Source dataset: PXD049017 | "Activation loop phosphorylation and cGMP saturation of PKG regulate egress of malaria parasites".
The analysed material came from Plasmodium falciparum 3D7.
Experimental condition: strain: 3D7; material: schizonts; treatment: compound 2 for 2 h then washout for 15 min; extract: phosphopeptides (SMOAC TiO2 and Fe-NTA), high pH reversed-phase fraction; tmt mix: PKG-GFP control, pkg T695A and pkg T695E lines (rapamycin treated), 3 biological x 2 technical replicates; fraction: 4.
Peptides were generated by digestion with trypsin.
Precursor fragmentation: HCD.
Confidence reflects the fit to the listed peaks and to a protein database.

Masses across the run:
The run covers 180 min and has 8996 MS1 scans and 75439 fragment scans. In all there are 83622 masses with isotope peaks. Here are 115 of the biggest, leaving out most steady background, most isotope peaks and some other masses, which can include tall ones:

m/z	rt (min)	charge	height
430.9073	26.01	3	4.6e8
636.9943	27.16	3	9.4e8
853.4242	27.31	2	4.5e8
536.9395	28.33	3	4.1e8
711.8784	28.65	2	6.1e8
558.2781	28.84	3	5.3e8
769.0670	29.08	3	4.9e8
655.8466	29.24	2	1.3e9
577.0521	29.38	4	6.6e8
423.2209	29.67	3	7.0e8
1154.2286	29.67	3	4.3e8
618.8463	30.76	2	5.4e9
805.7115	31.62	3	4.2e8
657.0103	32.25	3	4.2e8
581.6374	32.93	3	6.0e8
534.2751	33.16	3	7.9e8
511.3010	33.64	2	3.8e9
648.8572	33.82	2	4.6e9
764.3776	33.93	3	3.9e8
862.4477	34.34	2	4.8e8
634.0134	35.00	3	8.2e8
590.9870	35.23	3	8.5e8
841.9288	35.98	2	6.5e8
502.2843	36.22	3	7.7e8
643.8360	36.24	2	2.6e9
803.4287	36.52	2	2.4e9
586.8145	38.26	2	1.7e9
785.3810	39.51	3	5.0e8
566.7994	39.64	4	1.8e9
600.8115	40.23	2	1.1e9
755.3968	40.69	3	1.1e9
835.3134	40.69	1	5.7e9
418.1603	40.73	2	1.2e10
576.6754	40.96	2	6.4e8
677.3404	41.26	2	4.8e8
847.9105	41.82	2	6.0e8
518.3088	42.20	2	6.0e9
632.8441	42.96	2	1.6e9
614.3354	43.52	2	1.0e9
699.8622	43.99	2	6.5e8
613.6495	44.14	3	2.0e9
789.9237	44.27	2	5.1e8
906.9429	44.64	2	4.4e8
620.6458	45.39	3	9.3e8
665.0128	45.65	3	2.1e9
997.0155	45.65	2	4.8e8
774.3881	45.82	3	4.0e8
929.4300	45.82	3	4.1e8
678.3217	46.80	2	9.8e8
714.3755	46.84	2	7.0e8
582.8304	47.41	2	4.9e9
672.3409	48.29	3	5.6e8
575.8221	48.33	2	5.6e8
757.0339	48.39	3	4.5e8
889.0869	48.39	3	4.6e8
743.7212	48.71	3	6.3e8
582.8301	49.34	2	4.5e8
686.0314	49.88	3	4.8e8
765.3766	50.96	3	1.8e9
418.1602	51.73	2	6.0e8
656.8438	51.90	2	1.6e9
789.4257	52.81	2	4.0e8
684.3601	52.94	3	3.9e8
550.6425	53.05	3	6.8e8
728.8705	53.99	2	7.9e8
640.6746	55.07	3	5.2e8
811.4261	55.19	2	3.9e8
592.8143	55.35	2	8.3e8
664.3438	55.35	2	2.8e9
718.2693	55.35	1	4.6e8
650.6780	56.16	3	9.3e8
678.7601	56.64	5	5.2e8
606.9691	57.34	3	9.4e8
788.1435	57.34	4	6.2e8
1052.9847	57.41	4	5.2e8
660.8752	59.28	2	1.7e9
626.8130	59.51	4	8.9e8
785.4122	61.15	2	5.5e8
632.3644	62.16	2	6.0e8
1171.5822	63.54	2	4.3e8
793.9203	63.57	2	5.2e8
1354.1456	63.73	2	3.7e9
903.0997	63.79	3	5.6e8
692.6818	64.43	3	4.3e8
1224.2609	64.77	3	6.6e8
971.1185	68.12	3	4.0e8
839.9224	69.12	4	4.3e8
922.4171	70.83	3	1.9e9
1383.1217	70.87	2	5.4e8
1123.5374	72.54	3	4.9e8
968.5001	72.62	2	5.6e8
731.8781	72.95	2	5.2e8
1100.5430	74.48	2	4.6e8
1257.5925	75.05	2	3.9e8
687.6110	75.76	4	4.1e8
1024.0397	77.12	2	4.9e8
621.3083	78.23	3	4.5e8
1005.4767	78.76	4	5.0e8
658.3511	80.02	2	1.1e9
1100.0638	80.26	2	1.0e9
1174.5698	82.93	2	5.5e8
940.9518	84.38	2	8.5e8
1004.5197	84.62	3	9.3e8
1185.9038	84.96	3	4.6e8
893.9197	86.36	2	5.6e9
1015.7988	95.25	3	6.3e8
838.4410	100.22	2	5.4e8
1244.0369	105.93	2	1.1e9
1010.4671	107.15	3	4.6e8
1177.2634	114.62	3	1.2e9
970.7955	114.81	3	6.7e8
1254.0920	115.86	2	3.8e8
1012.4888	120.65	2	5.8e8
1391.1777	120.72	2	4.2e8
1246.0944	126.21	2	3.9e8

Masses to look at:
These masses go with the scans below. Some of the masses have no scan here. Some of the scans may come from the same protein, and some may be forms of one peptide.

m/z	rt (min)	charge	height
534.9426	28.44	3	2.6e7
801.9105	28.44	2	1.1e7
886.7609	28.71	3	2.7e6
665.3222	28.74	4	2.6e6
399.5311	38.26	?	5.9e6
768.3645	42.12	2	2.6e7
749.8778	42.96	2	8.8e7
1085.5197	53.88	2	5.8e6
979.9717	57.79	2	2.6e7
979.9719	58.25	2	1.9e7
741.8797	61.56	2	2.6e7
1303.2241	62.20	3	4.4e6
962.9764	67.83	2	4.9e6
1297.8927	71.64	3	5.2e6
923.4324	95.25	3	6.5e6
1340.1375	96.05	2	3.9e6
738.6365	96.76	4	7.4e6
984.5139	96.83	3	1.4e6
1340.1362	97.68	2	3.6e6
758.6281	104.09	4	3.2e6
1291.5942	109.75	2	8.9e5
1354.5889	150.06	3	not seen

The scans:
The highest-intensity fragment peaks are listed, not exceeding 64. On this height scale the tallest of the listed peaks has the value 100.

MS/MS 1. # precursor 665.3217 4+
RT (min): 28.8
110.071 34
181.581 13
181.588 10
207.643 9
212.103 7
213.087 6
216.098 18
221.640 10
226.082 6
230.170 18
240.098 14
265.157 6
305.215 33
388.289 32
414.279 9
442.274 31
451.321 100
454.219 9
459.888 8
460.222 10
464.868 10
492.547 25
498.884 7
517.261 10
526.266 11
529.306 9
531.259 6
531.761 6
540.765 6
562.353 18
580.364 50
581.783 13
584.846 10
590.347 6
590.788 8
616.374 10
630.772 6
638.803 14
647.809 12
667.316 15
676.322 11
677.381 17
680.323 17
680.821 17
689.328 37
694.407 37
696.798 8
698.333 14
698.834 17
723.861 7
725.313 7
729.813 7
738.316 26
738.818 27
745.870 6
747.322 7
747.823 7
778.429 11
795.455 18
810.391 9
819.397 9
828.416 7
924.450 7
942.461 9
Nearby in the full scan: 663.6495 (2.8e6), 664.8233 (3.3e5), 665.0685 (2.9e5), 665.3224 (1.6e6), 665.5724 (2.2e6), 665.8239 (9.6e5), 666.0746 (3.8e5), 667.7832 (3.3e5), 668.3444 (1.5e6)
Best hit: [+304.2071]-HSTS[+79.9663]ENHTNTIEQTNEK[+304.2071]
Posterior probability: 0.50
Alternative assignments: [+304.2071]-HST[+79.9663]SENHTNTIEQTNEK[+304.2071], probability 0.40; [+304.2071]-HSTSENHT[+79.9663]NTIEQTNEK[+304.2071], probability 0.10
Positional isomers that this scan does not fully resolve.
Peak assignments, taking the likeliest candidate: 110.071 [imm(H)]; 216.098 [TN internal]; 221.640 [b1++]; 265.157 [b2++]; 305.215 [intact tag]; 414.279 [a1]; 442.274 [b1]; 451.321 [y1]; 464.868 [b9+++]; 529.306 [b2]; 562.353 [y2-H2O]; 580.364 [y2]; 590.788 [b8-H3PO4++]; 630.772 [b8-H2O++]; 647.809 [b9-H3PO4++]; 677.381 [y3-NH3]; 694.407 [y3]; 696.798 [b9++]; 698.333 [b10-H3PO4++]; 698.834 [b10-H3PO4++ M+1]; 738.316 [b10-H2O++]; 738.818 [b10-H2O++ M+1]; 747.322 [b10++]; 747.823 [b10++ M+1]; 778.429 [y4-NH3]; 795.455 [y4]; 819.397 [b12-H3PO4++]; 828.416 [b5-H3PO4]; 942.461 [b6-H3PO4]

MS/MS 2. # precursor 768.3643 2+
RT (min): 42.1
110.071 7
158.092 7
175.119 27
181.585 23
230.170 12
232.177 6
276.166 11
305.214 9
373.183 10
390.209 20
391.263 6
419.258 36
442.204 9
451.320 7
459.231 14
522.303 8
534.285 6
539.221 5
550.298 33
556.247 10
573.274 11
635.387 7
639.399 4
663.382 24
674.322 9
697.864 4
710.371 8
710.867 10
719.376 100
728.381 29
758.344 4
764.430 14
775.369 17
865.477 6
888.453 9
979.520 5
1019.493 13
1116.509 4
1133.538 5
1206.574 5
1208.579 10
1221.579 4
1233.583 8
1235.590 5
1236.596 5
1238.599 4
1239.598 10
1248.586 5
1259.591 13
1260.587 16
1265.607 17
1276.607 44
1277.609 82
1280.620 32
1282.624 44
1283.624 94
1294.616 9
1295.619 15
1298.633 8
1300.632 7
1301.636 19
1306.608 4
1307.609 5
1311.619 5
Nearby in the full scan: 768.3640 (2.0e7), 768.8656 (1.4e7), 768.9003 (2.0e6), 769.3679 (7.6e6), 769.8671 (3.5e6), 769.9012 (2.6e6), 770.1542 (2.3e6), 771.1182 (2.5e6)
Best hit: [+304.2071]-NMITTNS[+79.9663]NTR
Posterior probability: 0.99
Peak assignments: 158.092 [y1-NH3]; 175.119 [y1]; 276.166 [y2]; 305.214 [intact tag]; 373.183 [y3-NH3]; 390.209 [y3]; 391.263 [a1]; 419.258 [b1]; 459.231 [y4-H3PO4]; 522.303 [a2]; 550.298 [b2]; 573.274 [y5-H3PO4]; 635.387 [a3]; 663.382 [b3]; 674.322 [y6-H3PO4]; 719.376 [prec-H3PO4++]; 764.430 [b4]; 775.369 [y7-H3PO4]; 865.477 [b5]; 888.453 [y8-H3PO4]; 979.520 [b6]; 1019.493 [y9-H3PO4]

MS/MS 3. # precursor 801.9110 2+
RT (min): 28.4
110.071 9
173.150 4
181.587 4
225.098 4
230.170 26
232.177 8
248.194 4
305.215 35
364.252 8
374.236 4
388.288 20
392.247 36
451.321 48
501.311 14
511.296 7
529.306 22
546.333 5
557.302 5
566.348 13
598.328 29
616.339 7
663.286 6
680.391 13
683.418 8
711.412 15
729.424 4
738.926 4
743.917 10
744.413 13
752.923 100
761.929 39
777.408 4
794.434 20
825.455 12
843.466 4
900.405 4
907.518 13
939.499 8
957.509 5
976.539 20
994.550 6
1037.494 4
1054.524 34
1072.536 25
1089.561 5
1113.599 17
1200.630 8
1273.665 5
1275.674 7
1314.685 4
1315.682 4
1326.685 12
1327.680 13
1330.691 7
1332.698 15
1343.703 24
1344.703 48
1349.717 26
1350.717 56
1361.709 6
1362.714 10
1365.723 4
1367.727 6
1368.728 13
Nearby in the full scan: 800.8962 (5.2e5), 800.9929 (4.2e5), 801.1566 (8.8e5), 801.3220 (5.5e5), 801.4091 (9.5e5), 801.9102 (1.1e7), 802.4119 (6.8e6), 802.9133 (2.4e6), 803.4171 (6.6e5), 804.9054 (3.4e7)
Best hit: [+304.2071]-SHS[+79.9663]LNNDK[+304.2071]
Posterior probability: 0.99
Peak assignments: 110.071 [imm(H)]; 305.215 [intact tag]; 364.252 [a1]; 392.247 [b1]; 451.321 [y1]; 501.311 [a2]; 511.296 [b2-H2O]; 529.306 [b2]; 557.302 [y7-H3PO4++]; 566.348 [y2]; 598.328 [b3-H3PO4]; 680.391 [y3]; 711.412 [b4-H3PO4]; 752.923 [prec-H3PO4++]; 777.408 [y4-NH3]; 794.434 [y4]; 825.455 [b5-H3PO4]; 907.518 [y5]; 939.499 [b6-H3PO4]; 976.539 [y6-H3PO4]; 1054.524 [b7-H3PO4]; 1113.599 [y7-H3PO4]

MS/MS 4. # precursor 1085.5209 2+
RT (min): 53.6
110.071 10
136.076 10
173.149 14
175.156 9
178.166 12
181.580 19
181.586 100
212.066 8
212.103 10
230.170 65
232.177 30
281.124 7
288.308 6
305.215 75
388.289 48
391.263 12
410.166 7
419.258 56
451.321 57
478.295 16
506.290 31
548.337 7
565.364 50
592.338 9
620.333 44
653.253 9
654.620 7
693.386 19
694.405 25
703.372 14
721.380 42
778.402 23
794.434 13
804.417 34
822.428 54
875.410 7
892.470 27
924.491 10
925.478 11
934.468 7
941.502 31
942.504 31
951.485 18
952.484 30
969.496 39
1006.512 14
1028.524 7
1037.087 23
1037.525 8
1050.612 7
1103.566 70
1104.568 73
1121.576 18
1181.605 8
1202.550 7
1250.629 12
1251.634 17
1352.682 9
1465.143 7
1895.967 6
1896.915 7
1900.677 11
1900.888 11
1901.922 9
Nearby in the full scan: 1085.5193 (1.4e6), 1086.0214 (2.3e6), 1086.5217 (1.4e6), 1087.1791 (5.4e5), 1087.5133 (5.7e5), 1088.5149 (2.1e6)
Best hit: [+304.2071]-NSNTTFPNS[+79.9663]EENK[+304.2071]
Posterior probability: 0.99
Peak assignments: 212.103 [PN internal]; 305.215 [intact tag]; 391.263 [a1]; 419.258 [b1]; 451.321 [y1]; 478.295 [a2]; 506.290 [b2]; 548.337 [y2-NH3]; 565.364 [y2]; 592.338 [a3]; 620.333 [b3]; 693.386 [a4]; 694.405 [y3]; 703.372 [b4-H2O]; 721.380 [b4]; 794.434 [a5]; 804.417 [b5-H2O]; 822.428 [b5]; 892.470 [y5-H3PO4]; 941.502 [a6]; 942.504 [a6 M+1]; 951.485 [b6-H2O]; 969.496 [b6]; 1006.512 [y6-H3PO4]; 1103.566 [y7-H3PO4]; 1104.568 [y7-H3PO4 M+1]; 1250.629 [y8-H3PO4]; 1251.634 [y8-H3PO4 M+1]

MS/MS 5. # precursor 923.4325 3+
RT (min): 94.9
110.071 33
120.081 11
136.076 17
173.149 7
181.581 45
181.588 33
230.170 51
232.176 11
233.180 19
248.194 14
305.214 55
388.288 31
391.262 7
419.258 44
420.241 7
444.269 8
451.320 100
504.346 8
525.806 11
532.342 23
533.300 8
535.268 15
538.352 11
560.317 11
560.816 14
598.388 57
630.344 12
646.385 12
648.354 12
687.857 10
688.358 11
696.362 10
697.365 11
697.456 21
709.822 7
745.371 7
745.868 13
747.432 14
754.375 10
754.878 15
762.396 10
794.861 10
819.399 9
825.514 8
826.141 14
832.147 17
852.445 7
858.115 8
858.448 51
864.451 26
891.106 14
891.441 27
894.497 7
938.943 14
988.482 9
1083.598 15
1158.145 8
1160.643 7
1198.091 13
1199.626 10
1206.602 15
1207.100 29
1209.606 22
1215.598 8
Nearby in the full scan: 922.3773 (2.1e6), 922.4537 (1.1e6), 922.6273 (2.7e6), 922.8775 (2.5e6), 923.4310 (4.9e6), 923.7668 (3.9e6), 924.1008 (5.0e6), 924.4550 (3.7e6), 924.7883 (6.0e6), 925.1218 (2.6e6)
Best hit: [+304.2071]-NINTFRS[+79.9663]GT[+79.9663]DDEEQVFK[+304.2071]
Posterior probability: 0.99
Peak assignments: 120.081 [imm(F)]; 305.214 [intact tag]; 391.262 [a1]; 419.258 [b1]; 451.320 [y1]; 504.346 [a2]; 525.806 [b6++]; 532.342 [b2]; 533.300 [y6-H2O++]; 560.317 [b7-H3PO4++]; 560.816 [b7-H3PO4++ M+1]; 598.388 [y2]; 646.385 [b3]; 697.456 [y3]; 747.432 [b4]; 825.514 [y4]; 894.497 [b5]; 1083.598 [y6]

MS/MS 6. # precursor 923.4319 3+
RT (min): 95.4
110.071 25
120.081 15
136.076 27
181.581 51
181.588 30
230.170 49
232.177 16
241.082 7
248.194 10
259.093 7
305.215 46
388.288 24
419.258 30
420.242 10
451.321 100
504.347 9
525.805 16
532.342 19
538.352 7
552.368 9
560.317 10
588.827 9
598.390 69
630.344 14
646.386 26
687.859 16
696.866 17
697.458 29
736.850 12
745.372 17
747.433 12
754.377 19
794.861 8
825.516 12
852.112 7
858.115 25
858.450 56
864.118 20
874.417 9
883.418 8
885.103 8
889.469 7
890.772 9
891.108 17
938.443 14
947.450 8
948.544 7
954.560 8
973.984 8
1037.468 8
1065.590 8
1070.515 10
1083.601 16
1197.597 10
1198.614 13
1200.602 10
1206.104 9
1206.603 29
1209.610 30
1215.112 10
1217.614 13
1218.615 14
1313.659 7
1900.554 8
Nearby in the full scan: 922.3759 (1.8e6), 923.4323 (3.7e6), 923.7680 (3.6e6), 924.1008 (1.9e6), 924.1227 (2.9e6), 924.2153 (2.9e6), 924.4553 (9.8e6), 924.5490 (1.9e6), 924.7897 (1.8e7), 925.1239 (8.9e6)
The same precursor as scan 5 and at about the same time. The peaks in common include scan 5's b3, b4, b6++, y1, y2, y3, y4 and y6.
Best hit: [+304.2071]-NINTFRS[+79.9663]GT[+79.9663]DDEEQVFK[+304.2071]
Posterior probability: 0.99
Peak assignments: 120.081 [imm(F)]; 305.215 [intact tag]; 419.258 [b1]; 451.321 [y1]; 504.347 [a2]; 525.805 [b6++]; 532.342 [b2]; 560.317 [b7-H3PO4++]; 588.827 [b8-H3PO4++]; 598.390 [y2]; 646.386 [b3]; 697.458 [y3]; 736.850 [b10-H3PO4++]; 747.433 [b4]; 825.516 [y4]; 890.772 [prec-H3PO4+++]; 891.108 [prec-H3PO4+++ M+1]; 954.560 [y5]; 1065.590 [y6-H2O]; 1083.601 [y6]; 1313.659 [y8]

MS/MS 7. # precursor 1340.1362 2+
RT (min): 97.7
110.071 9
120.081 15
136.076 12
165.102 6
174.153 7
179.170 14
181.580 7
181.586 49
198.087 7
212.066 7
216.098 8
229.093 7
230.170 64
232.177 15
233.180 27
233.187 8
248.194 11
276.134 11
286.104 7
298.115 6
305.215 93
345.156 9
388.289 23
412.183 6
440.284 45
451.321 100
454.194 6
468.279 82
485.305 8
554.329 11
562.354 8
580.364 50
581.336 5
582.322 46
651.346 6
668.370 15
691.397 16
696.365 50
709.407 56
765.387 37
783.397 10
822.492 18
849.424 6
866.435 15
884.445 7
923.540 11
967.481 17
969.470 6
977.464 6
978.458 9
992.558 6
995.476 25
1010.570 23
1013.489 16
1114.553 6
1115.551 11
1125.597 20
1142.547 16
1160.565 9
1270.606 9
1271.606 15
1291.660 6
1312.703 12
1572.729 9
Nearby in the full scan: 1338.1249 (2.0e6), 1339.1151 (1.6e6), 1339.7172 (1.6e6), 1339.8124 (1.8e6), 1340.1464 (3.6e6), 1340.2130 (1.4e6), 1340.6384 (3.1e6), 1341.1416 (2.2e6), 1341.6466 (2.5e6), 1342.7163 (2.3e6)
Best hit: [+304.2071]-YNNSTEFQS[+79.9663]VDSTIEEK[+304.2071]
Posterior probability: 0.98
Peak assignments: 120.081 [imm(F)]; 136.076 [imm(Y)]; 229.093 [NN internal]; 276.134 [FQ internal]; 305.215 [intact tag]; 440.284 [a1]; 451.321 [y1]; 468.279 [b1]; 554.329 [a2]; 562.354 [y2-H2O]; 580.364 [y2]; 582.322 [b2]; 668.370 [a3]; 691.397 [y3-H2O]; 696.365 [b3]; 709.407 [y3]; 765.387 [b4-H2O]; 783.397 [b4]; 822.492 [y4]; 866.435 [b5-H2O]; 884.445 [b5]; 923.540 [y5]; 992.558 [y6-H2O]; 995.476 [b6-H2O]; 1010.570 [y6]; 1013.489 [b6]; 1125.597 [y7]; 1142.547 [b7-H2O]; 1160.565 [b7]; 1270.606 [b8-H2O]; 1271.606 [b8-H2O M+1]

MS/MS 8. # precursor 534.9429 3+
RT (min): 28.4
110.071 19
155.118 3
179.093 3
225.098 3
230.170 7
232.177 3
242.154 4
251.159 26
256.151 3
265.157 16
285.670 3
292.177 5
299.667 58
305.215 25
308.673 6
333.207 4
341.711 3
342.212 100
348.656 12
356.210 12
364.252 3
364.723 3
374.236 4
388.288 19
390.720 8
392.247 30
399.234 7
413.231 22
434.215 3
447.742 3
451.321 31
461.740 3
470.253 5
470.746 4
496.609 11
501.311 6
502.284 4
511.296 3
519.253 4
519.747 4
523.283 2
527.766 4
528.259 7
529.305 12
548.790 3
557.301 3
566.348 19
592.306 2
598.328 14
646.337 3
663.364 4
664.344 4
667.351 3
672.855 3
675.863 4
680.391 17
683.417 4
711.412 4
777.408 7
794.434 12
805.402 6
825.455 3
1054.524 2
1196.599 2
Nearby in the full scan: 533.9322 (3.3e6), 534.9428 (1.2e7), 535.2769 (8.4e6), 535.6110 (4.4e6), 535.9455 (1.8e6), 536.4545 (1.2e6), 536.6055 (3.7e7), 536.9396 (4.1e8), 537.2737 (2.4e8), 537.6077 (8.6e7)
The same neutral mass as scan 3, in a different charge state and at about the same time. Recurring here: that scan's b1, b2, y1, y2, y3 and y4.
Best hit: [+304.2071]-SHS[+79.9663]LNNDK[+304.2071]
Posterior probability: 0.99
Peak assignments: 110.071 [imm(H)]; 256.151 [b2-H2O++]; 265.157 [b2++]; 299.667 [b3-H3PO4++]; 305.215 [intact tag]; 348.656 [b3++]; 356.210 [b4-H3PO4++]; 364.252 [a1]; 392.247 [b1]; 413.231 [b5-H3PO4++]; 451.321 [y1]; 470.253 [b6-H3PO4++]; 501.311 [a2]; 502.284 [prec-H3PO4+++]; 511.296 [b2-H2O]; 527.766 [b7-H3PO4++]; 529.305 [b2]; 557.301 [y7-H3PO4++]; 566.348 [y2]; 598.328 [b3-H3PO4]; 663.364 [y3-NH3]; 680.391 [y3]; 711.412 [b4-H3PO4]; 777.408 [y4-NH3]; 794.434 [y4]; 825.455 [b5-H3PO4]; 1054.524 [b7-H3PO4]

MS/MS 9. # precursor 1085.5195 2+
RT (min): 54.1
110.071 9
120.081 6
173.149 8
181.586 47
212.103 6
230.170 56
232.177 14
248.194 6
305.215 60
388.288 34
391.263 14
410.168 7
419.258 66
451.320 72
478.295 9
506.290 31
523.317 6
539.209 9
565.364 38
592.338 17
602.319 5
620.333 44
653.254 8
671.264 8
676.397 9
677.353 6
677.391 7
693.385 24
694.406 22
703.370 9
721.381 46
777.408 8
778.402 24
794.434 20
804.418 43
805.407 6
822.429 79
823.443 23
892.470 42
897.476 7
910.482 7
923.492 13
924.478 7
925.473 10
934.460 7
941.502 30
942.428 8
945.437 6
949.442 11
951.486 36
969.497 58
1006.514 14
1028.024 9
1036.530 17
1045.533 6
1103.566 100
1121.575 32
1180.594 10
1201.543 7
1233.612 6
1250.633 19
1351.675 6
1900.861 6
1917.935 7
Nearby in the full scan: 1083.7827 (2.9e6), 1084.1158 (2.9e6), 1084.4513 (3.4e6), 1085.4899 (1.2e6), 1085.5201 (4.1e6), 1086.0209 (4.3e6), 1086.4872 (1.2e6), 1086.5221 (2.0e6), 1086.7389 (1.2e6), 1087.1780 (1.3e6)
The same precursor as scan 4 and at about the same time. Recurring here: that scan's b2, b3, b4, b5, b6, y1, y2 and y3.
Best hit: [+304.2071]-NSNTTFPNS[+79.9663]EENK[+304.2071]
Posterior probability: 0.99
Peak assignments: 120.081 [imm(F)]; 212.103 [PN internal]; 305.215 [intact tag]; 391.263 [a1]; 419.258 [b1]; 451.320 [y1]; 478.295 [a2]; 506.290 [b2]; 565.364 [y2]; 592.338 [a3]; 602.319 [b3-H2O]; 620.333 [b3]; 676.397 [y3-H2O]; 693.385 [a4]; 694.406 [y3]; 703.370 [b4-H2O]; 721.381 [b4]; 794.434 [a5]; 804.418 [b5-H2O]; 805.407 [b5-NH3]; 822.429 [b5]; 823.443 [y4]; 892.470 [y5-H3PO4]; 941.502 [a6]; 951.486 [b6-H2O]; 969.497 [b6]; 1006.514 [y6-H3PO4]; 1036.530 [prec-H3PO4++]; 1103.566 [y7-H3PO4]; 1180.594 [b8]; 1201.543 [y7]; 1250.633 [y8-H3PO4]; 1351.675 [y9-H3PO4]

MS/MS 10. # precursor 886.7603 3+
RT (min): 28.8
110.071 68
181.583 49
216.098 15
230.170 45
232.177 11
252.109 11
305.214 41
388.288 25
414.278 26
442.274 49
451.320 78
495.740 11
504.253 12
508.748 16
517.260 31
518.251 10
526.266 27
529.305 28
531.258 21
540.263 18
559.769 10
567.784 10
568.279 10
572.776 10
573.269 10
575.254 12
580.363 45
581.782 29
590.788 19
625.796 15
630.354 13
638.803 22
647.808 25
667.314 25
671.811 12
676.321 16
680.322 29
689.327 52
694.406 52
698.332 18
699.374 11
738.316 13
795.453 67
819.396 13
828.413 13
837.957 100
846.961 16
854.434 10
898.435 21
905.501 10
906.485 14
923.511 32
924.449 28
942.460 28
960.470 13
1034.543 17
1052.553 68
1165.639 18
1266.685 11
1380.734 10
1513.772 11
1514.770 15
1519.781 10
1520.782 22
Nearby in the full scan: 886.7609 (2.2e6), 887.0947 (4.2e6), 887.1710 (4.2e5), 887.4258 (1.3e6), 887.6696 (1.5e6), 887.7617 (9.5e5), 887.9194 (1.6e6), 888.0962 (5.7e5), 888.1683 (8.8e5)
Best hit: [+304.2071]-HSTS[+79.9663]ENHTNTIEQTNEK[+304.2071]
Posterior probability: 0.75
Alternative assignments: [+304.2071]-HSTSENHT[+79.9663]NTIEQTNEK[+304.2071], probability 0.15
Positional isomers that this scan does not fully resolve.
Peak assignments, taking the likeliest candidate: 110.071 [imm(H)]; 216.098 [TN internal]; 252.109 [NH internal]; 305.214 [intact tag]; 414.278 [a1]; 442.274 [b1]; 451.320 [y1]; 529.305 [b2]; 540.263 [b7-H3PO4++]; 580.363 [y2]; 590.788 [b8-H3PO4++]; 630.354 [b3]; 647.808 [b9-H3PO4++]; 694.406 [y3]; 698.332 [b10-H3PO4++]; 699.374 [b4-H3PO4]; 738.316 [b10-H2O++]; 795.453 [y4]; 819.396 [b12-H3PO4++]; 828.413 [b5-H3PO4]; 905.501 [y5-H2O]; 906.485 [y5-NH3]; 923.511 [y5]; 942.460 [b6-H3PO4]; 1034.543 [y6-H2O]; 1052.553 [y6]; 1165.639 [y7]; 1266.685 [y8]; 1380.734 [y9]

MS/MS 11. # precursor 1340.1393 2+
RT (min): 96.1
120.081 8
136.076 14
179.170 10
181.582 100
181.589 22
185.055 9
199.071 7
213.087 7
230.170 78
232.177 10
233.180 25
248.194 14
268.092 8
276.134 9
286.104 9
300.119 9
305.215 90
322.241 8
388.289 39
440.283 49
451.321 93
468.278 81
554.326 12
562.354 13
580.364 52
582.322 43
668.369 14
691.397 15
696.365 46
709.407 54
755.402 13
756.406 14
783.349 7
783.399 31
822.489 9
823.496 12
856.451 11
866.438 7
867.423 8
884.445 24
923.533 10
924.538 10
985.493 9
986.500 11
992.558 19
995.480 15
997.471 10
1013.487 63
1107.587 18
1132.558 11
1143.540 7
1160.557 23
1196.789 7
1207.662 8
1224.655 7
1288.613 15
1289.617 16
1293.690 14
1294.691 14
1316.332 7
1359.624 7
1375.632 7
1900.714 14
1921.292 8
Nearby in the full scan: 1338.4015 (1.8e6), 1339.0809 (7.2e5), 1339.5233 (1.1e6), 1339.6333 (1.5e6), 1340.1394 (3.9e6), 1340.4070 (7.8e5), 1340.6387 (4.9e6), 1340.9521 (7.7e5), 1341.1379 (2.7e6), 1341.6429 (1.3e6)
Same precursor as scan 7, but 2 min earlier. A modification may sit on another residue here, which would move the fragments between the two sites. Recurring here: scan 7's b5, b6, b7, y1, y2, y3, y4 and y5.
Best hit: [+304.2071]-YNNSTEFQSVDS[+79.9663]TIEEK[+304.2071]
Posterior probability: 0.90
Alternative assignments: [+304.2071]-YNNSTEFQSVDST[+79.9663]IEEK[+304.2071], probability 0.05
Positional isomers that this scan does not fully resolve.
Peak assignments, taking the likeliest candidate: 120.081 [imm(F)]; 136.076 [imm(Y)]; 276.134 [FQ internal]; 305.215 [intact tag]; 440.283 [a1]; 451.321 [y1]; 468.278 [b1]; 554.326 [a2]; 562.354 [y2-H2O]; 580.364 [y2]; 582.322 [b2]; 668.369 [a3]; 691.397 [y3-H2O]; 696.365 [b3]; 709.407 [y3]; 755.402 [a4]; 783.399 [b4]; 822.489 [y4]; 856.451 [a5]; 866.438 [b5-H2O]; 867.423 [b5-NH3]; 884.445 [b5]; 923.533 [y5]; 924.538 [y5 M+1]; 985.493 [a6]; 986.500 [a6 M+1]; 992.558 [y6-H3PO4]; 995.480 [b6-H2O]; 1013.487 [b6]; 1107.587 [y7-H3PO4]; 1132.558 [a7]; 1143.540 [b7-NH3]; 1160.557 [b7]; 1288.613 [b8]; 1289.617 [b8 M+1]; 1293.690 [y9-H3PO4]; 1294.691 [y9-H3PO4 M+1]

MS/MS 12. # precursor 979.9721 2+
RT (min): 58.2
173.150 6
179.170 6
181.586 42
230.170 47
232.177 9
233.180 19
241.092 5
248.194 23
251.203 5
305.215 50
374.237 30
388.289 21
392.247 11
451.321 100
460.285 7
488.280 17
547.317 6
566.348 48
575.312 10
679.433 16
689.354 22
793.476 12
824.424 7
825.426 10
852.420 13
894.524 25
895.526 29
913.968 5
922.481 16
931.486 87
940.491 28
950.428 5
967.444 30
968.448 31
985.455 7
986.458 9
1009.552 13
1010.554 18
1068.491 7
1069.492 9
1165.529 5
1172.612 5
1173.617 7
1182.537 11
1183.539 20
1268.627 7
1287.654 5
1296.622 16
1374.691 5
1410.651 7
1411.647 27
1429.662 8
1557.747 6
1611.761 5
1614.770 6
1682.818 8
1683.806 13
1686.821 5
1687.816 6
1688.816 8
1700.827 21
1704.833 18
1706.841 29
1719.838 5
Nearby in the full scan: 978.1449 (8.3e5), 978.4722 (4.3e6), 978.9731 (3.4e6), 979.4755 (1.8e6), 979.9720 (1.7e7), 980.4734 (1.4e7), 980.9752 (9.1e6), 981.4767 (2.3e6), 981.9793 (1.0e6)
Best hit: [+304.2071]-SNS[+79.9663]NYDTNIDK[+304.2071]
Posterior probability: 0.75
Alternative assignments: [+304.2071]-S[+79.9663]NSNYDTNIDK[+304.2071], probability 0.25
Positional isomers that this scan does not fully resolve.
Peak assignments, taking the likeliest candidate: 305.215 [intact tag]; 392.247 [b1]; 451.321 [y1]; 488.280 [b2-H2O]; 566.348 [y2]; 575.312 [b3-H3PO4]; 679.433 [y3]; 689.354 [b4-H3PO4]; 793.476 [y4]; 852.420 [b5-H3PO4]; 894.524 [y5]; 967.444 [b6-H3PO4]; 968.448 [b6-H3PO4 M+1]; 1009.552 [y6]; 1068.491 [b7-H3PO4]; 1069.492 [b7-H3PO4 M+1]; 1172.612 [y7]; 1182.537 [b8-H3PO4]; 1410.651 [b10-H3PO4]

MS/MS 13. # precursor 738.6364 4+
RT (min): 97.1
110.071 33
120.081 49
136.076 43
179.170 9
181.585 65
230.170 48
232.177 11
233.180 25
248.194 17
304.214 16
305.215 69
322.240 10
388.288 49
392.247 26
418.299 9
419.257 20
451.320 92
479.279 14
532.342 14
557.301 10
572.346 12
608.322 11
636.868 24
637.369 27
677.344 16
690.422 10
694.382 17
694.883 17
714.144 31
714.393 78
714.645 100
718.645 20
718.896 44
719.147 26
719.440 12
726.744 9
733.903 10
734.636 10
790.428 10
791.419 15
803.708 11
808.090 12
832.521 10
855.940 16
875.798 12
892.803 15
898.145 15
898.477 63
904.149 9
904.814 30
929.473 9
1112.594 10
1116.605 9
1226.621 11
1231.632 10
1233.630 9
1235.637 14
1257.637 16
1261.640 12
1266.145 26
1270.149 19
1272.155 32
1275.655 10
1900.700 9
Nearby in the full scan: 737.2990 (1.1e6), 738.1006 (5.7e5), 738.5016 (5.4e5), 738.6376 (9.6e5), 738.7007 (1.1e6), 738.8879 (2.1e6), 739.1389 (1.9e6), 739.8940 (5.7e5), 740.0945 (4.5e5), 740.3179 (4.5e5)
Best hit: [+304.2071]-SSES[+79.9663]LK[+304.2071]EDDEFFLERK[+304.2071]
Posterior probability: 0.99
Peak assignments: 120.081 [imm(F)]; 304.214 [y2++]; 305.215 [intact tag]; 392.247 [b1]; 451.320 [y1]; 479.279 [b2]; 572.346 [y6++]; 608.322 [b3]; 636.868 [y7++]; 637.369 [y7++ M+1]; 677.344 [b4-H3PO4]; 694.382 [y8++]; 694.883 [y8++ M+1]; 714.144 [prec-H3PO4++++]; 714.393 [prec-H3PO4++++ M+1]; 714.645 [prec-H3PO4++++ M+2]; 719.440 [y3-NH3]; 733.903 [b8-H3PO4++]; 790.428 [b5-H3PO4]; 791.419 [b9-H3PO4++]; 832.521 [y4-NH3]; 855.940 [b10-H3PO4++]; 929.473 [b11-H3PO4++]

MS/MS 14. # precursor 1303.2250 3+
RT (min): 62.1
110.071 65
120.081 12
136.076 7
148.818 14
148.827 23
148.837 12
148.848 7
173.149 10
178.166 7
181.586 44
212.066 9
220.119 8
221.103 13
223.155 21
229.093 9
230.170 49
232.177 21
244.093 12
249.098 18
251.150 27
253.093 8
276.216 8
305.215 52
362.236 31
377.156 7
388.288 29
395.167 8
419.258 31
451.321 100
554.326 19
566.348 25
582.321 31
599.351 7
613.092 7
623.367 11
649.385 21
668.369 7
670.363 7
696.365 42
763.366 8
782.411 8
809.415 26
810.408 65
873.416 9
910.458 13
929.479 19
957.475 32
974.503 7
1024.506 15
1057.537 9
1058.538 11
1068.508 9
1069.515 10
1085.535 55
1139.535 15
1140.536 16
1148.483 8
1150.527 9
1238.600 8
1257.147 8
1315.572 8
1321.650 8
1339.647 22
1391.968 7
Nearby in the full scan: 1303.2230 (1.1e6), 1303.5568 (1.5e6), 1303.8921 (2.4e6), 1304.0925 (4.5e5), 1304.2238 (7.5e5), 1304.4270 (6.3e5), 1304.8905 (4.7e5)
Best hit: [+304.2071]-GGYNNFQC[+57.0215]SNENNNEQHIT[+79.9663]VDNTC[+57.0215]M[+15.9949]DK[+304.2071]
Posterior probability: 0.35
Alternative assignments: [+304.2071]-GGYNNFQC[+57.0215]SNENNNEQHITVDNT[+79.9663]C[+57.0215]M[+15.9949]DK[+304.2071], probability 0.30; [+304.2071]-GGYNNFQC[+57.0215]S[+79.9663]NENNNEQHITVDNTC[+57.0215]M[+15.9949]DK[+304.2071], probability 0.25
Positional isomers that this scan does not fully resolve.
Peak assignments, taking the likeliest candidate: 110.071 [imm(H)]; 120.081 [imm(F)]; 136.076 [imm(Y)]; 223.155 [HI-CO internal]; 229.093 [NN internal]; 244.093 [NE internal]; 251.150 [HI internal]; 305.215 [intact tag]; 362.236 [b1]; 377.156 [EQH-H2O internal]; 395.167 [EQH internal]; 419.258 [b2]; 451.321 [y1]; 554.326 [a3]; 566.348 [y2]; 582.321 [b3]; 649.385 [y3-CH4SO]; 668.369 [a4]; 696.365 [b4]; 782.411 [a5]; 809.415 [y4-CH4SO]; 810.408 [b5]; 873.416 [y4]; 910.458 [y5-CH4SO]; 929.479 [a6]; 957.475 [b6]; 1024.506 [y6-CH4SO]; 1057.537 [a7]; 1058.538 [a7 M+1]; 1068.508 [b7-NH3]; 1069.515 [b7-NH3 M+1]; 1085.535 [b7]; 1139.535 [y7-CH4SO]; 1140.536 [y7-CH4SO M+1]; 1238.600 [y8-CH4SO]; 1315.572 [b9-NH3]

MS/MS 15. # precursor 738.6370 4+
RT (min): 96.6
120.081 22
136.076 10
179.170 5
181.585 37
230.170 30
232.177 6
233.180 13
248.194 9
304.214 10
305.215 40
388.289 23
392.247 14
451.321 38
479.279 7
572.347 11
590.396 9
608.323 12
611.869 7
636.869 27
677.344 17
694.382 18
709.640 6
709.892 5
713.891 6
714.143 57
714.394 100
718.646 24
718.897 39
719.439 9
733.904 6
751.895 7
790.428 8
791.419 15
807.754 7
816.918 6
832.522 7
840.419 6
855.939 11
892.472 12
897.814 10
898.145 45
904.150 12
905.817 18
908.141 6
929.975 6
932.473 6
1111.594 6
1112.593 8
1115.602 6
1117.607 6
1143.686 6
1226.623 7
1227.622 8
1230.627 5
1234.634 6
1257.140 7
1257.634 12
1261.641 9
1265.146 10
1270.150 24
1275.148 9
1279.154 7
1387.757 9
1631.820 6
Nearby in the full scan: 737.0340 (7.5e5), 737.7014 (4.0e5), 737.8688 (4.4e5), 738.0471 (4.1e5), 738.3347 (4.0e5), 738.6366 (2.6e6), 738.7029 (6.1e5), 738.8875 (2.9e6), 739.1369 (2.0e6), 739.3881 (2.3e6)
The same precursor as scan 13 and at about the same time. Recurring here: that scan's b1, b2, b3, y1, y2++, y6++, y7++ and y8++.
Best hit: [+304.2071]-SSES[+79.9663]LK[+304.2071]EDDEFFLERK[+304.2071]
Posterior probability: 0.99
Peak assignments: 120.081 [imm(F)]; 304.214 [y2++]; 305.215 [intact tag]; 392.247 [b1]; 451.321 [y1]; 479.279 [b2]; 572.347 [y6++]; 590.396 [y2-NH3]; 608.323 [b3]; 611.869 [b6-H3PO4++]; 636.869 [y7++]; 677.344 [b4-H3PO4]; 694.382 [y8++]; 714.143 [prec-H3PO4++++]; 714.394 [prec-H3PO4++++ M+1]; 719.439 [y3-NH3]; 733.904 [b8-H3PO4++]; 751.895 [y9++]; 790.428 [b5-H3PO4]; 791.419 [b9-H3PO4++]; 832.522 [y4-NH3]; 855.939 [b10-H3PO4++]; 1143.686 [y6]; 1387.757 [y8]; 1631.820 [y10]

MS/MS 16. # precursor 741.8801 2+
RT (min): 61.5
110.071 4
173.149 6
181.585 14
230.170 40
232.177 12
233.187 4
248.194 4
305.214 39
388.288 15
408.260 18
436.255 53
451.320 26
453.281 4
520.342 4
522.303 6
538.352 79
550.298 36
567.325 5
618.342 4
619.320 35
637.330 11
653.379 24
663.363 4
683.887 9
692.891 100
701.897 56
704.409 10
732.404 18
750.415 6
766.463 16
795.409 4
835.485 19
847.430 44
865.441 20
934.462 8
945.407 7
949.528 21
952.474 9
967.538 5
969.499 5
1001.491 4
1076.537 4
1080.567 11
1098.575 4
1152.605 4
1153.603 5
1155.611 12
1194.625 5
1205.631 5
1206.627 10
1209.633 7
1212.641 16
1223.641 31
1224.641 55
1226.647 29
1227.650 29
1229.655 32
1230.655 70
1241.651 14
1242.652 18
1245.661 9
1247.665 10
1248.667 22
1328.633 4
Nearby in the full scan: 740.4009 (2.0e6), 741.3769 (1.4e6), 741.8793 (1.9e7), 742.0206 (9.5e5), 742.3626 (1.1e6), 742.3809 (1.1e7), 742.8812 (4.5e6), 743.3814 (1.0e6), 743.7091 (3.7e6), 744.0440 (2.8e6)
Best hit: [+304.2071]-MNS[+79.9663]LDSK[+304.2071]
Posterior probability: 0.99
Peak assignments: 305.214 [intact tag]; 408.260 [a1]; 436.255 [b1]; 451.320 [y1]; 520.342 [y2-H2O]; 522.303 [a2]; 538.352 [y2]; 550.298 [b2]; 619.320 [b3-H3PO4]; 653.379 [y3]; 692.891 [prec-H3PO4++]; 732.404 [b4-H3PO4]; 766.463 [y4]; 835.485 [y5-H3PO4]; 847.430 [b5-H3PO4]; 934.462 [b6-H3PO4]; 945.407 [b5]; 949.528 [y6-H3PO4]

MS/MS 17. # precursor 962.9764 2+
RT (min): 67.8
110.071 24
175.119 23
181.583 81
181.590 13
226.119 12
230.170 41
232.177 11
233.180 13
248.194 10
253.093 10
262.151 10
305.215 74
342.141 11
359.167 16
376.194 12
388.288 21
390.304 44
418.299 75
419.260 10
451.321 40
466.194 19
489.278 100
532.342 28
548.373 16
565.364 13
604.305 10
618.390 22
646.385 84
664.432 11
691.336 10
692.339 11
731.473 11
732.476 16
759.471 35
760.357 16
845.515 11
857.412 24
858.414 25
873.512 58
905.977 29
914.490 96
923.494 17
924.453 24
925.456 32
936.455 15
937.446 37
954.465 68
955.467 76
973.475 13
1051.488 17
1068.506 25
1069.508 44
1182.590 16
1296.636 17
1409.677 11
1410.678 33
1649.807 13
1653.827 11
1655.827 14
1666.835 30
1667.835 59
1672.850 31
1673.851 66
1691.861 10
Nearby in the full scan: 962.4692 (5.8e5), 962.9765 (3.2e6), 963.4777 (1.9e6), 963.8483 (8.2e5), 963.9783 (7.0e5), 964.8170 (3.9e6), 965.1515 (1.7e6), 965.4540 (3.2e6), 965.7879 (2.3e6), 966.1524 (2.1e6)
Best hit: [+304.2071]-INNINPPS[+79.9663]SDINSR
Posterior probability: 0.80
Alternative assignments: [+304.2071]-INNINPPSS[+79.9663]DINSR, probability 0.15
Positional isomers that this scan does not fully resolve.
Peak assignments, taking the likeliest candidate: 175.119 [y1]; 262.151 [y2]; 305.215 [intact tag]; 359.167 [y3-NH3]; 376.194 [y3]; 390.304 [a1]; 418.299 [b1]; 489.278 [y4]; 532.342 [b2]; 604.305 [y5]; 618.390 [a3]; 646.385 [b3]; 691.336 [y6]; 731.473 [a4]; 759.471 [b4]; 760.357 [y7-H3PO4]; 845.515 [a5]; 857.412 [y8-H3PO4]; 858.414 [y8-H3PO4 M+1]; 873.512 [b5]; 954.465 [prec-NH3++]; 1068.506 [y10-H3PO4]; 1409.677 [y13-H3PO4]

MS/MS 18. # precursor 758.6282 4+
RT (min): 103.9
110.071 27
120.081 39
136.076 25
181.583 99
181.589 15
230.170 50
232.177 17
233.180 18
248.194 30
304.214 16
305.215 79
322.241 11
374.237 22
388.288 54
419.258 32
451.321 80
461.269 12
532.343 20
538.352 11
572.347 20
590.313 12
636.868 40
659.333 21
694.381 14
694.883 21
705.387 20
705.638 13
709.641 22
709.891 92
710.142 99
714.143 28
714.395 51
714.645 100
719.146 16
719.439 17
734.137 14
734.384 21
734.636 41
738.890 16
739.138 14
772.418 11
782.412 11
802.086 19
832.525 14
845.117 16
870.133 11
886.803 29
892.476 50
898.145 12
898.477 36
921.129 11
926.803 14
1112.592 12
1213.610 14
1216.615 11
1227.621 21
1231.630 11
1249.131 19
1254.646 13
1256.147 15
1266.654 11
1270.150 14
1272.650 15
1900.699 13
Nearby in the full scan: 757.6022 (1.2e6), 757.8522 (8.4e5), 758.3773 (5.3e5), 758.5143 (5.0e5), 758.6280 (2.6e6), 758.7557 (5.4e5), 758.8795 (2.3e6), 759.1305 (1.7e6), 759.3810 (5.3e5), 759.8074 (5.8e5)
Compared with scan 15, this peptide measures about 79.96 Da heavier. The peaks in common include that scan's y1, y2++, y6++, y7++ and y8++.
Best hit: [+304.2071]-S[+79.9663]SES[+79.9663]LK[+304.2071]EDDEFFLERK[+304.2071]
Posterior probability: 0.70
Alternative assignments: [+304.2071]-SS[+79.9663]ES[+79.9663]LK[+304.2071]EDDEFFLERK[+304.2071], probability 0.20
Positional isomers that this scan does not fully resolve.
Peak assignments, taking the likeliest candidate: 120.081 [imm(F)]; 304.214 [y2++]; 305.215 [intact tag]; 451.321 [y1]; 461.269 [b2-H3PO4]; 572.347 [y6++]; 590.313 [b3-H3PO4]; 636.868 [y7++]; 694.381 [y8++]; 694.883 [y8++ M+1]; 719.439 [y3-NH3]; 734.137 [prec-H3PO4++++]; 734.384 [prec-H3PO4++++ M+1]; 734.636 [prec-H3PO4++++ M+2]; 832.525 [y4-NH3]

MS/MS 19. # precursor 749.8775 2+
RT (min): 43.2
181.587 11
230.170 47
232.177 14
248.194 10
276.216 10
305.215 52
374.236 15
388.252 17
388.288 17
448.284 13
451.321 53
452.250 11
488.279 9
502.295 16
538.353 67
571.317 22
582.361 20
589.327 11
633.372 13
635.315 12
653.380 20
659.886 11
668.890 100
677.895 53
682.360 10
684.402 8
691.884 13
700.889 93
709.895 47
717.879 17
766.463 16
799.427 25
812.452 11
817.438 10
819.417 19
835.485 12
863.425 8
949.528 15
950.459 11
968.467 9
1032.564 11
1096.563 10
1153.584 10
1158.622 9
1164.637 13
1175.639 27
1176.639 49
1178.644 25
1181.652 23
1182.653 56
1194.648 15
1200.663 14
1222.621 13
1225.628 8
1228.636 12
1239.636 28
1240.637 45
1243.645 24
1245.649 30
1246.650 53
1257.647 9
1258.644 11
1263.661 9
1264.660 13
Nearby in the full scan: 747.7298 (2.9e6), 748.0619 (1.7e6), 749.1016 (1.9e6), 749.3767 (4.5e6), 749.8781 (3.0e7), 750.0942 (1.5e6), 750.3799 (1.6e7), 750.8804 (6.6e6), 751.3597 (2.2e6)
Against scan 16, the neutral mass is about 15.99 Da heavier. Recurring here: scan 16's y1, y2, y3 and y4. Shifted by that mass: scan 16's b1 to 452.250.
Best hit: [+304.2071]-M[+15.9949]NS[+79.9663]LDSK[+304.2071]
Posterior probability: 0.99
Peak assignments: 305.215 [intact tag]; 451.321 [y1]; 452.250 [b1]; 502.295 [b2-CH4SO]; 538.353 [y2]; 635.315 [b3-H3PO4]; 653.380 [y3]; 700.889 [prec-H3PO4++]; 717.879 [prec-CH4SO++]; 766.463 [y4]; 835.485 [y5-H3PO4]; 863.425 [b5-H3PO4]; 949.528 [y6-H3PO4]; 950.459 [b6-H3PO4]

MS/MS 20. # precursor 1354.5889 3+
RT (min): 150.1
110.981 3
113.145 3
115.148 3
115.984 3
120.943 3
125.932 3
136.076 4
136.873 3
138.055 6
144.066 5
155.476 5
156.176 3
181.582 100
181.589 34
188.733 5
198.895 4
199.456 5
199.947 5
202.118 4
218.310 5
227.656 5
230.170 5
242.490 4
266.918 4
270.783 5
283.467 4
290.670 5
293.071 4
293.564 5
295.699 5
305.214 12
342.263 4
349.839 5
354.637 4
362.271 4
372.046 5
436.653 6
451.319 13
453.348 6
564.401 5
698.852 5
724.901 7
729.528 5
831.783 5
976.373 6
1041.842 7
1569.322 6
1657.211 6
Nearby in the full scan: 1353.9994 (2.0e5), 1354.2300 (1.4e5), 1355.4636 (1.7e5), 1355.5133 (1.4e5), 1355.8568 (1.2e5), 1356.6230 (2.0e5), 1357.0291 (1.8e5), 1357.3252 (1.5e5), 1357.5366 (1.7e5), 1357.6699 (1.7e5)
Best hit: no reliable match

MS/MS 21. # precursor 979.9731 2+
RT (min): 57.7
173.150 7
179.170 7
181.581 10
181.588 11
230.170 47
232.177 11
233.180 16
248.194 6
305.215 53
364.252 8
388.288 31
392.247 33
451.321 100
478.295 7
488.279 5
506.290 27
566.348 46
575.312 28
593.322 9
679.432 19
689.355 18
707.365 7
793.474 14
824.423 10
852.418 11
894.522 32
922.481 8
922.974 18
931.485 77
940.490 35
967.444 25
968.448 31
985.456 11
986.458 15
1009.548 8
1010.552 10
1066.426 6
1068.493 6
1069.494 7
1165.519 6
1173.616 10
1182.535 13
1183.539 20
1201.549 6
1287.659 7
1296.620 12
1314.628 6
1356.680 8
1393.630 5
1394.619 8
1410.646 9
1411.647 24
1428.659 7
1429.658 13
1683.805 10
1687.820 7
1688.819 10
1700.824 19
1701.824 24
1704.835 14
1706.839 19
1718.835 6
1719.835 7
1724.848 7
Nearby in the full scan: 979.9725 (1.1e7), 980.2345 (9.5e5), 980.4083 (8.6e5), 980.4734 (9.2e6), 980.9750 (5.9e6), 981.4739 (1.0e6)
Best hit: [+304.2071]-SNS[+79.9663]NYDTNIDK[+304.2071]
Posterior probability: 0.98
Peak assignments: 305.215 [intact tag]; 364.252 [a1]; 392.247 [b1]; 451.321 [y1]; 478.295 [a2]; 488.279 [b2-H2O]; 506.290 [b2]; 566.348 [y2]; 575.312 [b3-H3PO4]; 679.432 [y3]; 689.355 [b4-H3PO4]; 793.474 [y4]; 852.418 [b5-H3PO4]; 894.522 [y5]; 967.444 [b6-H3PO4]; 968.448 [b6-H3PO4 M+1]; 1009.548 [y6]; 1068.493 [b7-H3PO4]; 1069.494 [b7-H3PO4 M+1]; 1182.535 [b8-H3PO4]; 1410.646 [b10-H3PO4]

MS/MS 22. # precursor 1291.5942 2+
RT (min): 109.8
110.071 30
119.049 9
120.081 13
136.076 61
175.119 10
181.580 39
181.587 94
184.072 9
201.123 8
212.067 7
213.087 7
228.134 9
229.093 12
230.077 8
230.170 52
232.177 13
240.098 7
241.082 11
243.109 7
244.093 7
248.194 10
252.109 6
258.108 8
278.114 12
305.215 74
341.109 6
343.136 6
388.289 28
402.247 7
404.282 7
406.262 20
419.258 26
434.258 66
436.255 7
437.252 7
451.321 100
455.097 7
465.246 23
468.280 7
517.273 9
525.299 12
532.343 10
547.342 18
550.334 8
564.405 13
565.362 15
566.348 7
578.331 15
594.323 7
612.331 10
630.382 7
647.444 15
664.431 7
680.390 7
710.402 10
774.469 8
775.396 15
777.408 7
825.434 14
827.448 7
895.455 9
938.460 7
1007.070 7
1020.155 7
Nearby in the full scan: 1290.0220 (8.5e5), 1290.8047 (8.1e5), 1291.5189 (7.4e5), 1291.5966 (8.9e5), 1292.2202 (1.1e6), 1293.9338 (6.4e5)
Best hit: [+304.2071]-EIYDS[+79.9663]IQEDDYFNDK[+304.2071]
Posterior probability: 0.80
Alternative assignments: [+304.2071]-EIYDSIQEDDY[+79.9663]FNDK[+304.2071], probability 0.05
Positional isomers that this scan does not fully resolve.
Peak assignments, taking the likeliest candidate: 120.081 [imm(F)]; 136.076 [imm(Y)]; 305.215 [intact tag]; 406.262 [a1]; 434.258 [b1]; 451.321 [y1]; 547.342 [b2]; 566.348 [y2]; 680.390 [y3]; 710.402 [b3]; 825.434 [b4]

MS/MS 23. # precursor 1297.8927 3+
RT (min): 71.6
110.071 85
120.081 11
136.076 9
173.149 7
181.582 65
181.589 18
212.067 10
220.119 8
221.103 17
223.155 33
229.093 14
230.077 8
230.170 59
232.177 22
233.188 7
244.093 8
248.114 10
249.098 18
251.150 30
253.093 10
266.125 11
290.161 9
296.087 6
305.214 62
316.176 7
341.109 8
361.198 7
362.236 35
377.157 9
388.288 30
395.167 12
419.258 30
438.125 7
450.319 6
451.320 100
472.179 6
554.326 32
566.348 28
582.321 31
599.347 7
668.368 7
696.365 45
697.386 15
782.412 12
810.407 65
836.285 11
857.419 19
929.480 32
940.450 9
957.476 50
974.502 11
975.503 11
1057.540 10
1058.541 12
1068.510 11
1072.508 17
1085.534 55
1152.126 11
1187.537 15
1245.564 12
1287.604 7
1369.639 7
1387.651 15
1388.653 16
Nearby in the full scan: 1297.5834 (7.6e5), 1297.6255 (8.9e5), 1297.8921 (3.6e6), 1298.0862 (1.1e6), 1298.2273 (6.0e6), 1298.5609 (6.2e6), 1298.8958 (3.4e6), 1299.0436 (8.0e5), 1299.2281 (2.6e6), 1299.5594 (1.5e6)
Best hit: [+304.2071]-GGYNNFQC[+57.0215]S[+79.9663]NENNNEQHITVDNTC[+57.0215]MDK[+304.2071]
Posterior probability: 0.90
Alternative assignments: [+304.2071]-GGYNNFQC[+57.0215]SNENNNEQHIT[+79.9663]VDNTC[+57.0215]MDK[+304.2071], probability 0.05
Positional isomers that this scan does not fully resolve.
Peak assignments, taking the likeliest candidate: 110.071 [imm(H)]; 120.081 [imm(F)]; 136.076 [imm(Y)]; 223.155 [HI-CO internal]; 229.093 [NN internal]; 230.077 [DN internal]; 244.093 [NE internal]; 251.150 [HI internal]; 266.125 [QH internal]; 305.214 [intact tag]; 362.236 [b1]; 377.157 [EQH-H2O internal]; 395.167 [EQH internal]; 419.258 [b2]; 451.320 [y1]; 472.179 [NENN internal]; 554.326 [a3]; 566.348 [y2]; 582.321 [b3]; 668.368 [a4]; 696.365 [b4]; 697.386 [y3]; 782.412 [a5]; 810.407 [b5]; 857.419 [y4]; 929.480 [a6]; 940.450 [b6-NH3]; 957.476 [b6]; 1057.540 [a7]; 1058.541 [a7 M+1]; 1068.510 [b7-NH3]; 1072.508 [y6]; 1085.534 [b7]; 1187.537 [y7]; 1245.564 [b8]; 1369.639 [y9-H2O]; 1387.651 [y9]; 1388.653 [y9 M+1]

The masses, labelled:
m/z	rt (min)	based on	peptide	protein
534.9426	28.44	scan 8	[+304.2071]-SHS[+79.9663]LNNDK[+304.2071]	K Homology domain-containing protein (A0A5K1K8U0)
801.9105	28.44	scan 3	[+304.2071]-SHS[+79.9663]LNNDK[+304.2071]	K Homology domain-containing protein (A0A5K1K8U0)
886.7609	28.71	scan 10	[+304.2071]-HSTS[+79.9663]ENHTNTIEQTNEK[+304.2071] (site uncertain)	Uncharacterized protein (A0A5K1K961)
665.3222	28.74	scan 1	[+304.2071]-HSTS[+79.9663]ENHTNTIEQTNEK[+304.2071] (site uncertain)	Uncharacterized protein (A0A5K1K961)
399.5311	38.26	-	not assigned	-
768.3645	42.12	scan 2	[+304.2071]-NMITTNS[+79.9663]NTR	K Homology domain-containing protein (A0A5K1K8U0)
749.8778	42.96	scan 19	[+304.2071]-M[+15.9949]NS[+79.9663]LDSK[+304.2071]	K Homology domain-containing protein (A0A5K1K8U0)
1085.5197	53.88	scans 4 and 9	[+304.2071]-NSNTTFPNS[+79.9663]EENK[+304.2071]	K Homology domain-containing protein (A0A5K1K8U0)
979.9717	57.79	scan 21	[+304.2071]-SNS[+79.9663]NYDTNIDK[+304.2071]	Syntaxin, Qa-SNARE family (Q8IIW1)
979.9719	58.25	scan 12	[+304.2071]-SNS[+79.9663]NYDTNIDK[+304.2071] (site uncertain)	Syntaxin, Qa-SNARE family (Q8IIW1)
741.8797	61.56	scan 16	[+304.2071]-MNS[+79.9663]LDSK[+304.2071]	K Homology domain-containing protein (A0A5K1K8U0)
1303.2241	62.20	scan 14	[+304.2071]-GGYNNFQC[+57.0215]SNENNNEQHIT[+79.9663]VDNTC[+57.0215]M[+15.9949]DK[+304.2071] (site uncertain)	K Homology domain-containing protein (A0A5K1K8U0)
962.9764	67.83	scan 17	[+304.2071]-INNINPPS[+79.9663]SDINSR (site uncertain)	K Homology domain-containing protein (A0A5K1K8U0)
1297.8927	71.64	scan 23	[+304.2071]-GGYNNFQC[+57.0215]S[+79.9663]NENNNEQHITVDNTC[+57.0215]MDK[+304.2071] (site uncertain)	K Homology domain-containing protein (A0A5K1K8U0)
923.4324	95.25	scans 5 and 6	[+304.2071]-NINTFRS[+79.9663]GT[+79.9663]DDEEQVFK[+304.2071]	K Homology domain-containing protein (A0A5K1K8U0)
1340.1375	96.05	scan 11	[+304.2071]-YNNSTEFQSVDS[+79.9663]TIEEK[+304.2071] (site uncertain)	Syntaxin, Qa-SNARE family (Q8IIW1)
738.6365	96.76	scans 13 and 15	[+304.2071]-SSES[+79.9663]LK[+304.2071]EDDEFFLERK[+304.2071]	Uncharacterized protein (A0A5K1K961)
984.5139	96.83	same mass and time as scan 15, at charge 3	[+304.2071]-SSES[+79.9663]LK[+304.2071]EDDEFFLERK[+304.2071]	Uncharacterized protein (A0A5K1K961)
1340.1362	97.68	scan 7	[+304.2071]-YNNSTEFQS[+79.9663]VDSTIEEK[+304.2071]	Syntaxin, Qa-SNARE family (Q8IIW1)
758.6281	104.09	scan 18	[+304.2071]-S[+79.9663]SES[+79.9663]LK[+304.2071]EDDEFFLERK[+304.2071] (site uncertain)	Uncharacterized protein (A0A5K1K961)
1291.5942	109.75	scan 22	[+304.2071]-EIYDS[+79.9663]IQEDDYFNDK[+304.2071] (site uncertain)	K Homology domain-containing protein (A0A5K1K8U0)
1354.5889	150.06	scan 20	not assigned	-

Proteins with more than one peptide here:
- Scans 1, 10, 13, 15 and 18: 2 peptides of Uncharacterized protein (PF3D7_1365800, A0A5K1K961). These scans cover residues 13-28 and 277-293 of its 329 residues.
- Scans 2, 3, 4, 5, 6, 8, 9, 14, 16, 17, 19, 22 and 23: 8 peptides of K Homology domain-containing protein (PF3D7_1359600, A0A5K1K8U0). These scans cover residues 28-34, 207-219, 887-913, 933-942, 1004-1018, 1186-1199, 1372-1388 and 1477-1484 of its 2025 residues.
- Scans 7, 11, 12 and 21: 2 peptides of Syntaxin, Qa-SNARE family (PF3D7_1104100, Q8IIW1). These scans cover residues 151-161 and 183-199 of its 347 residues.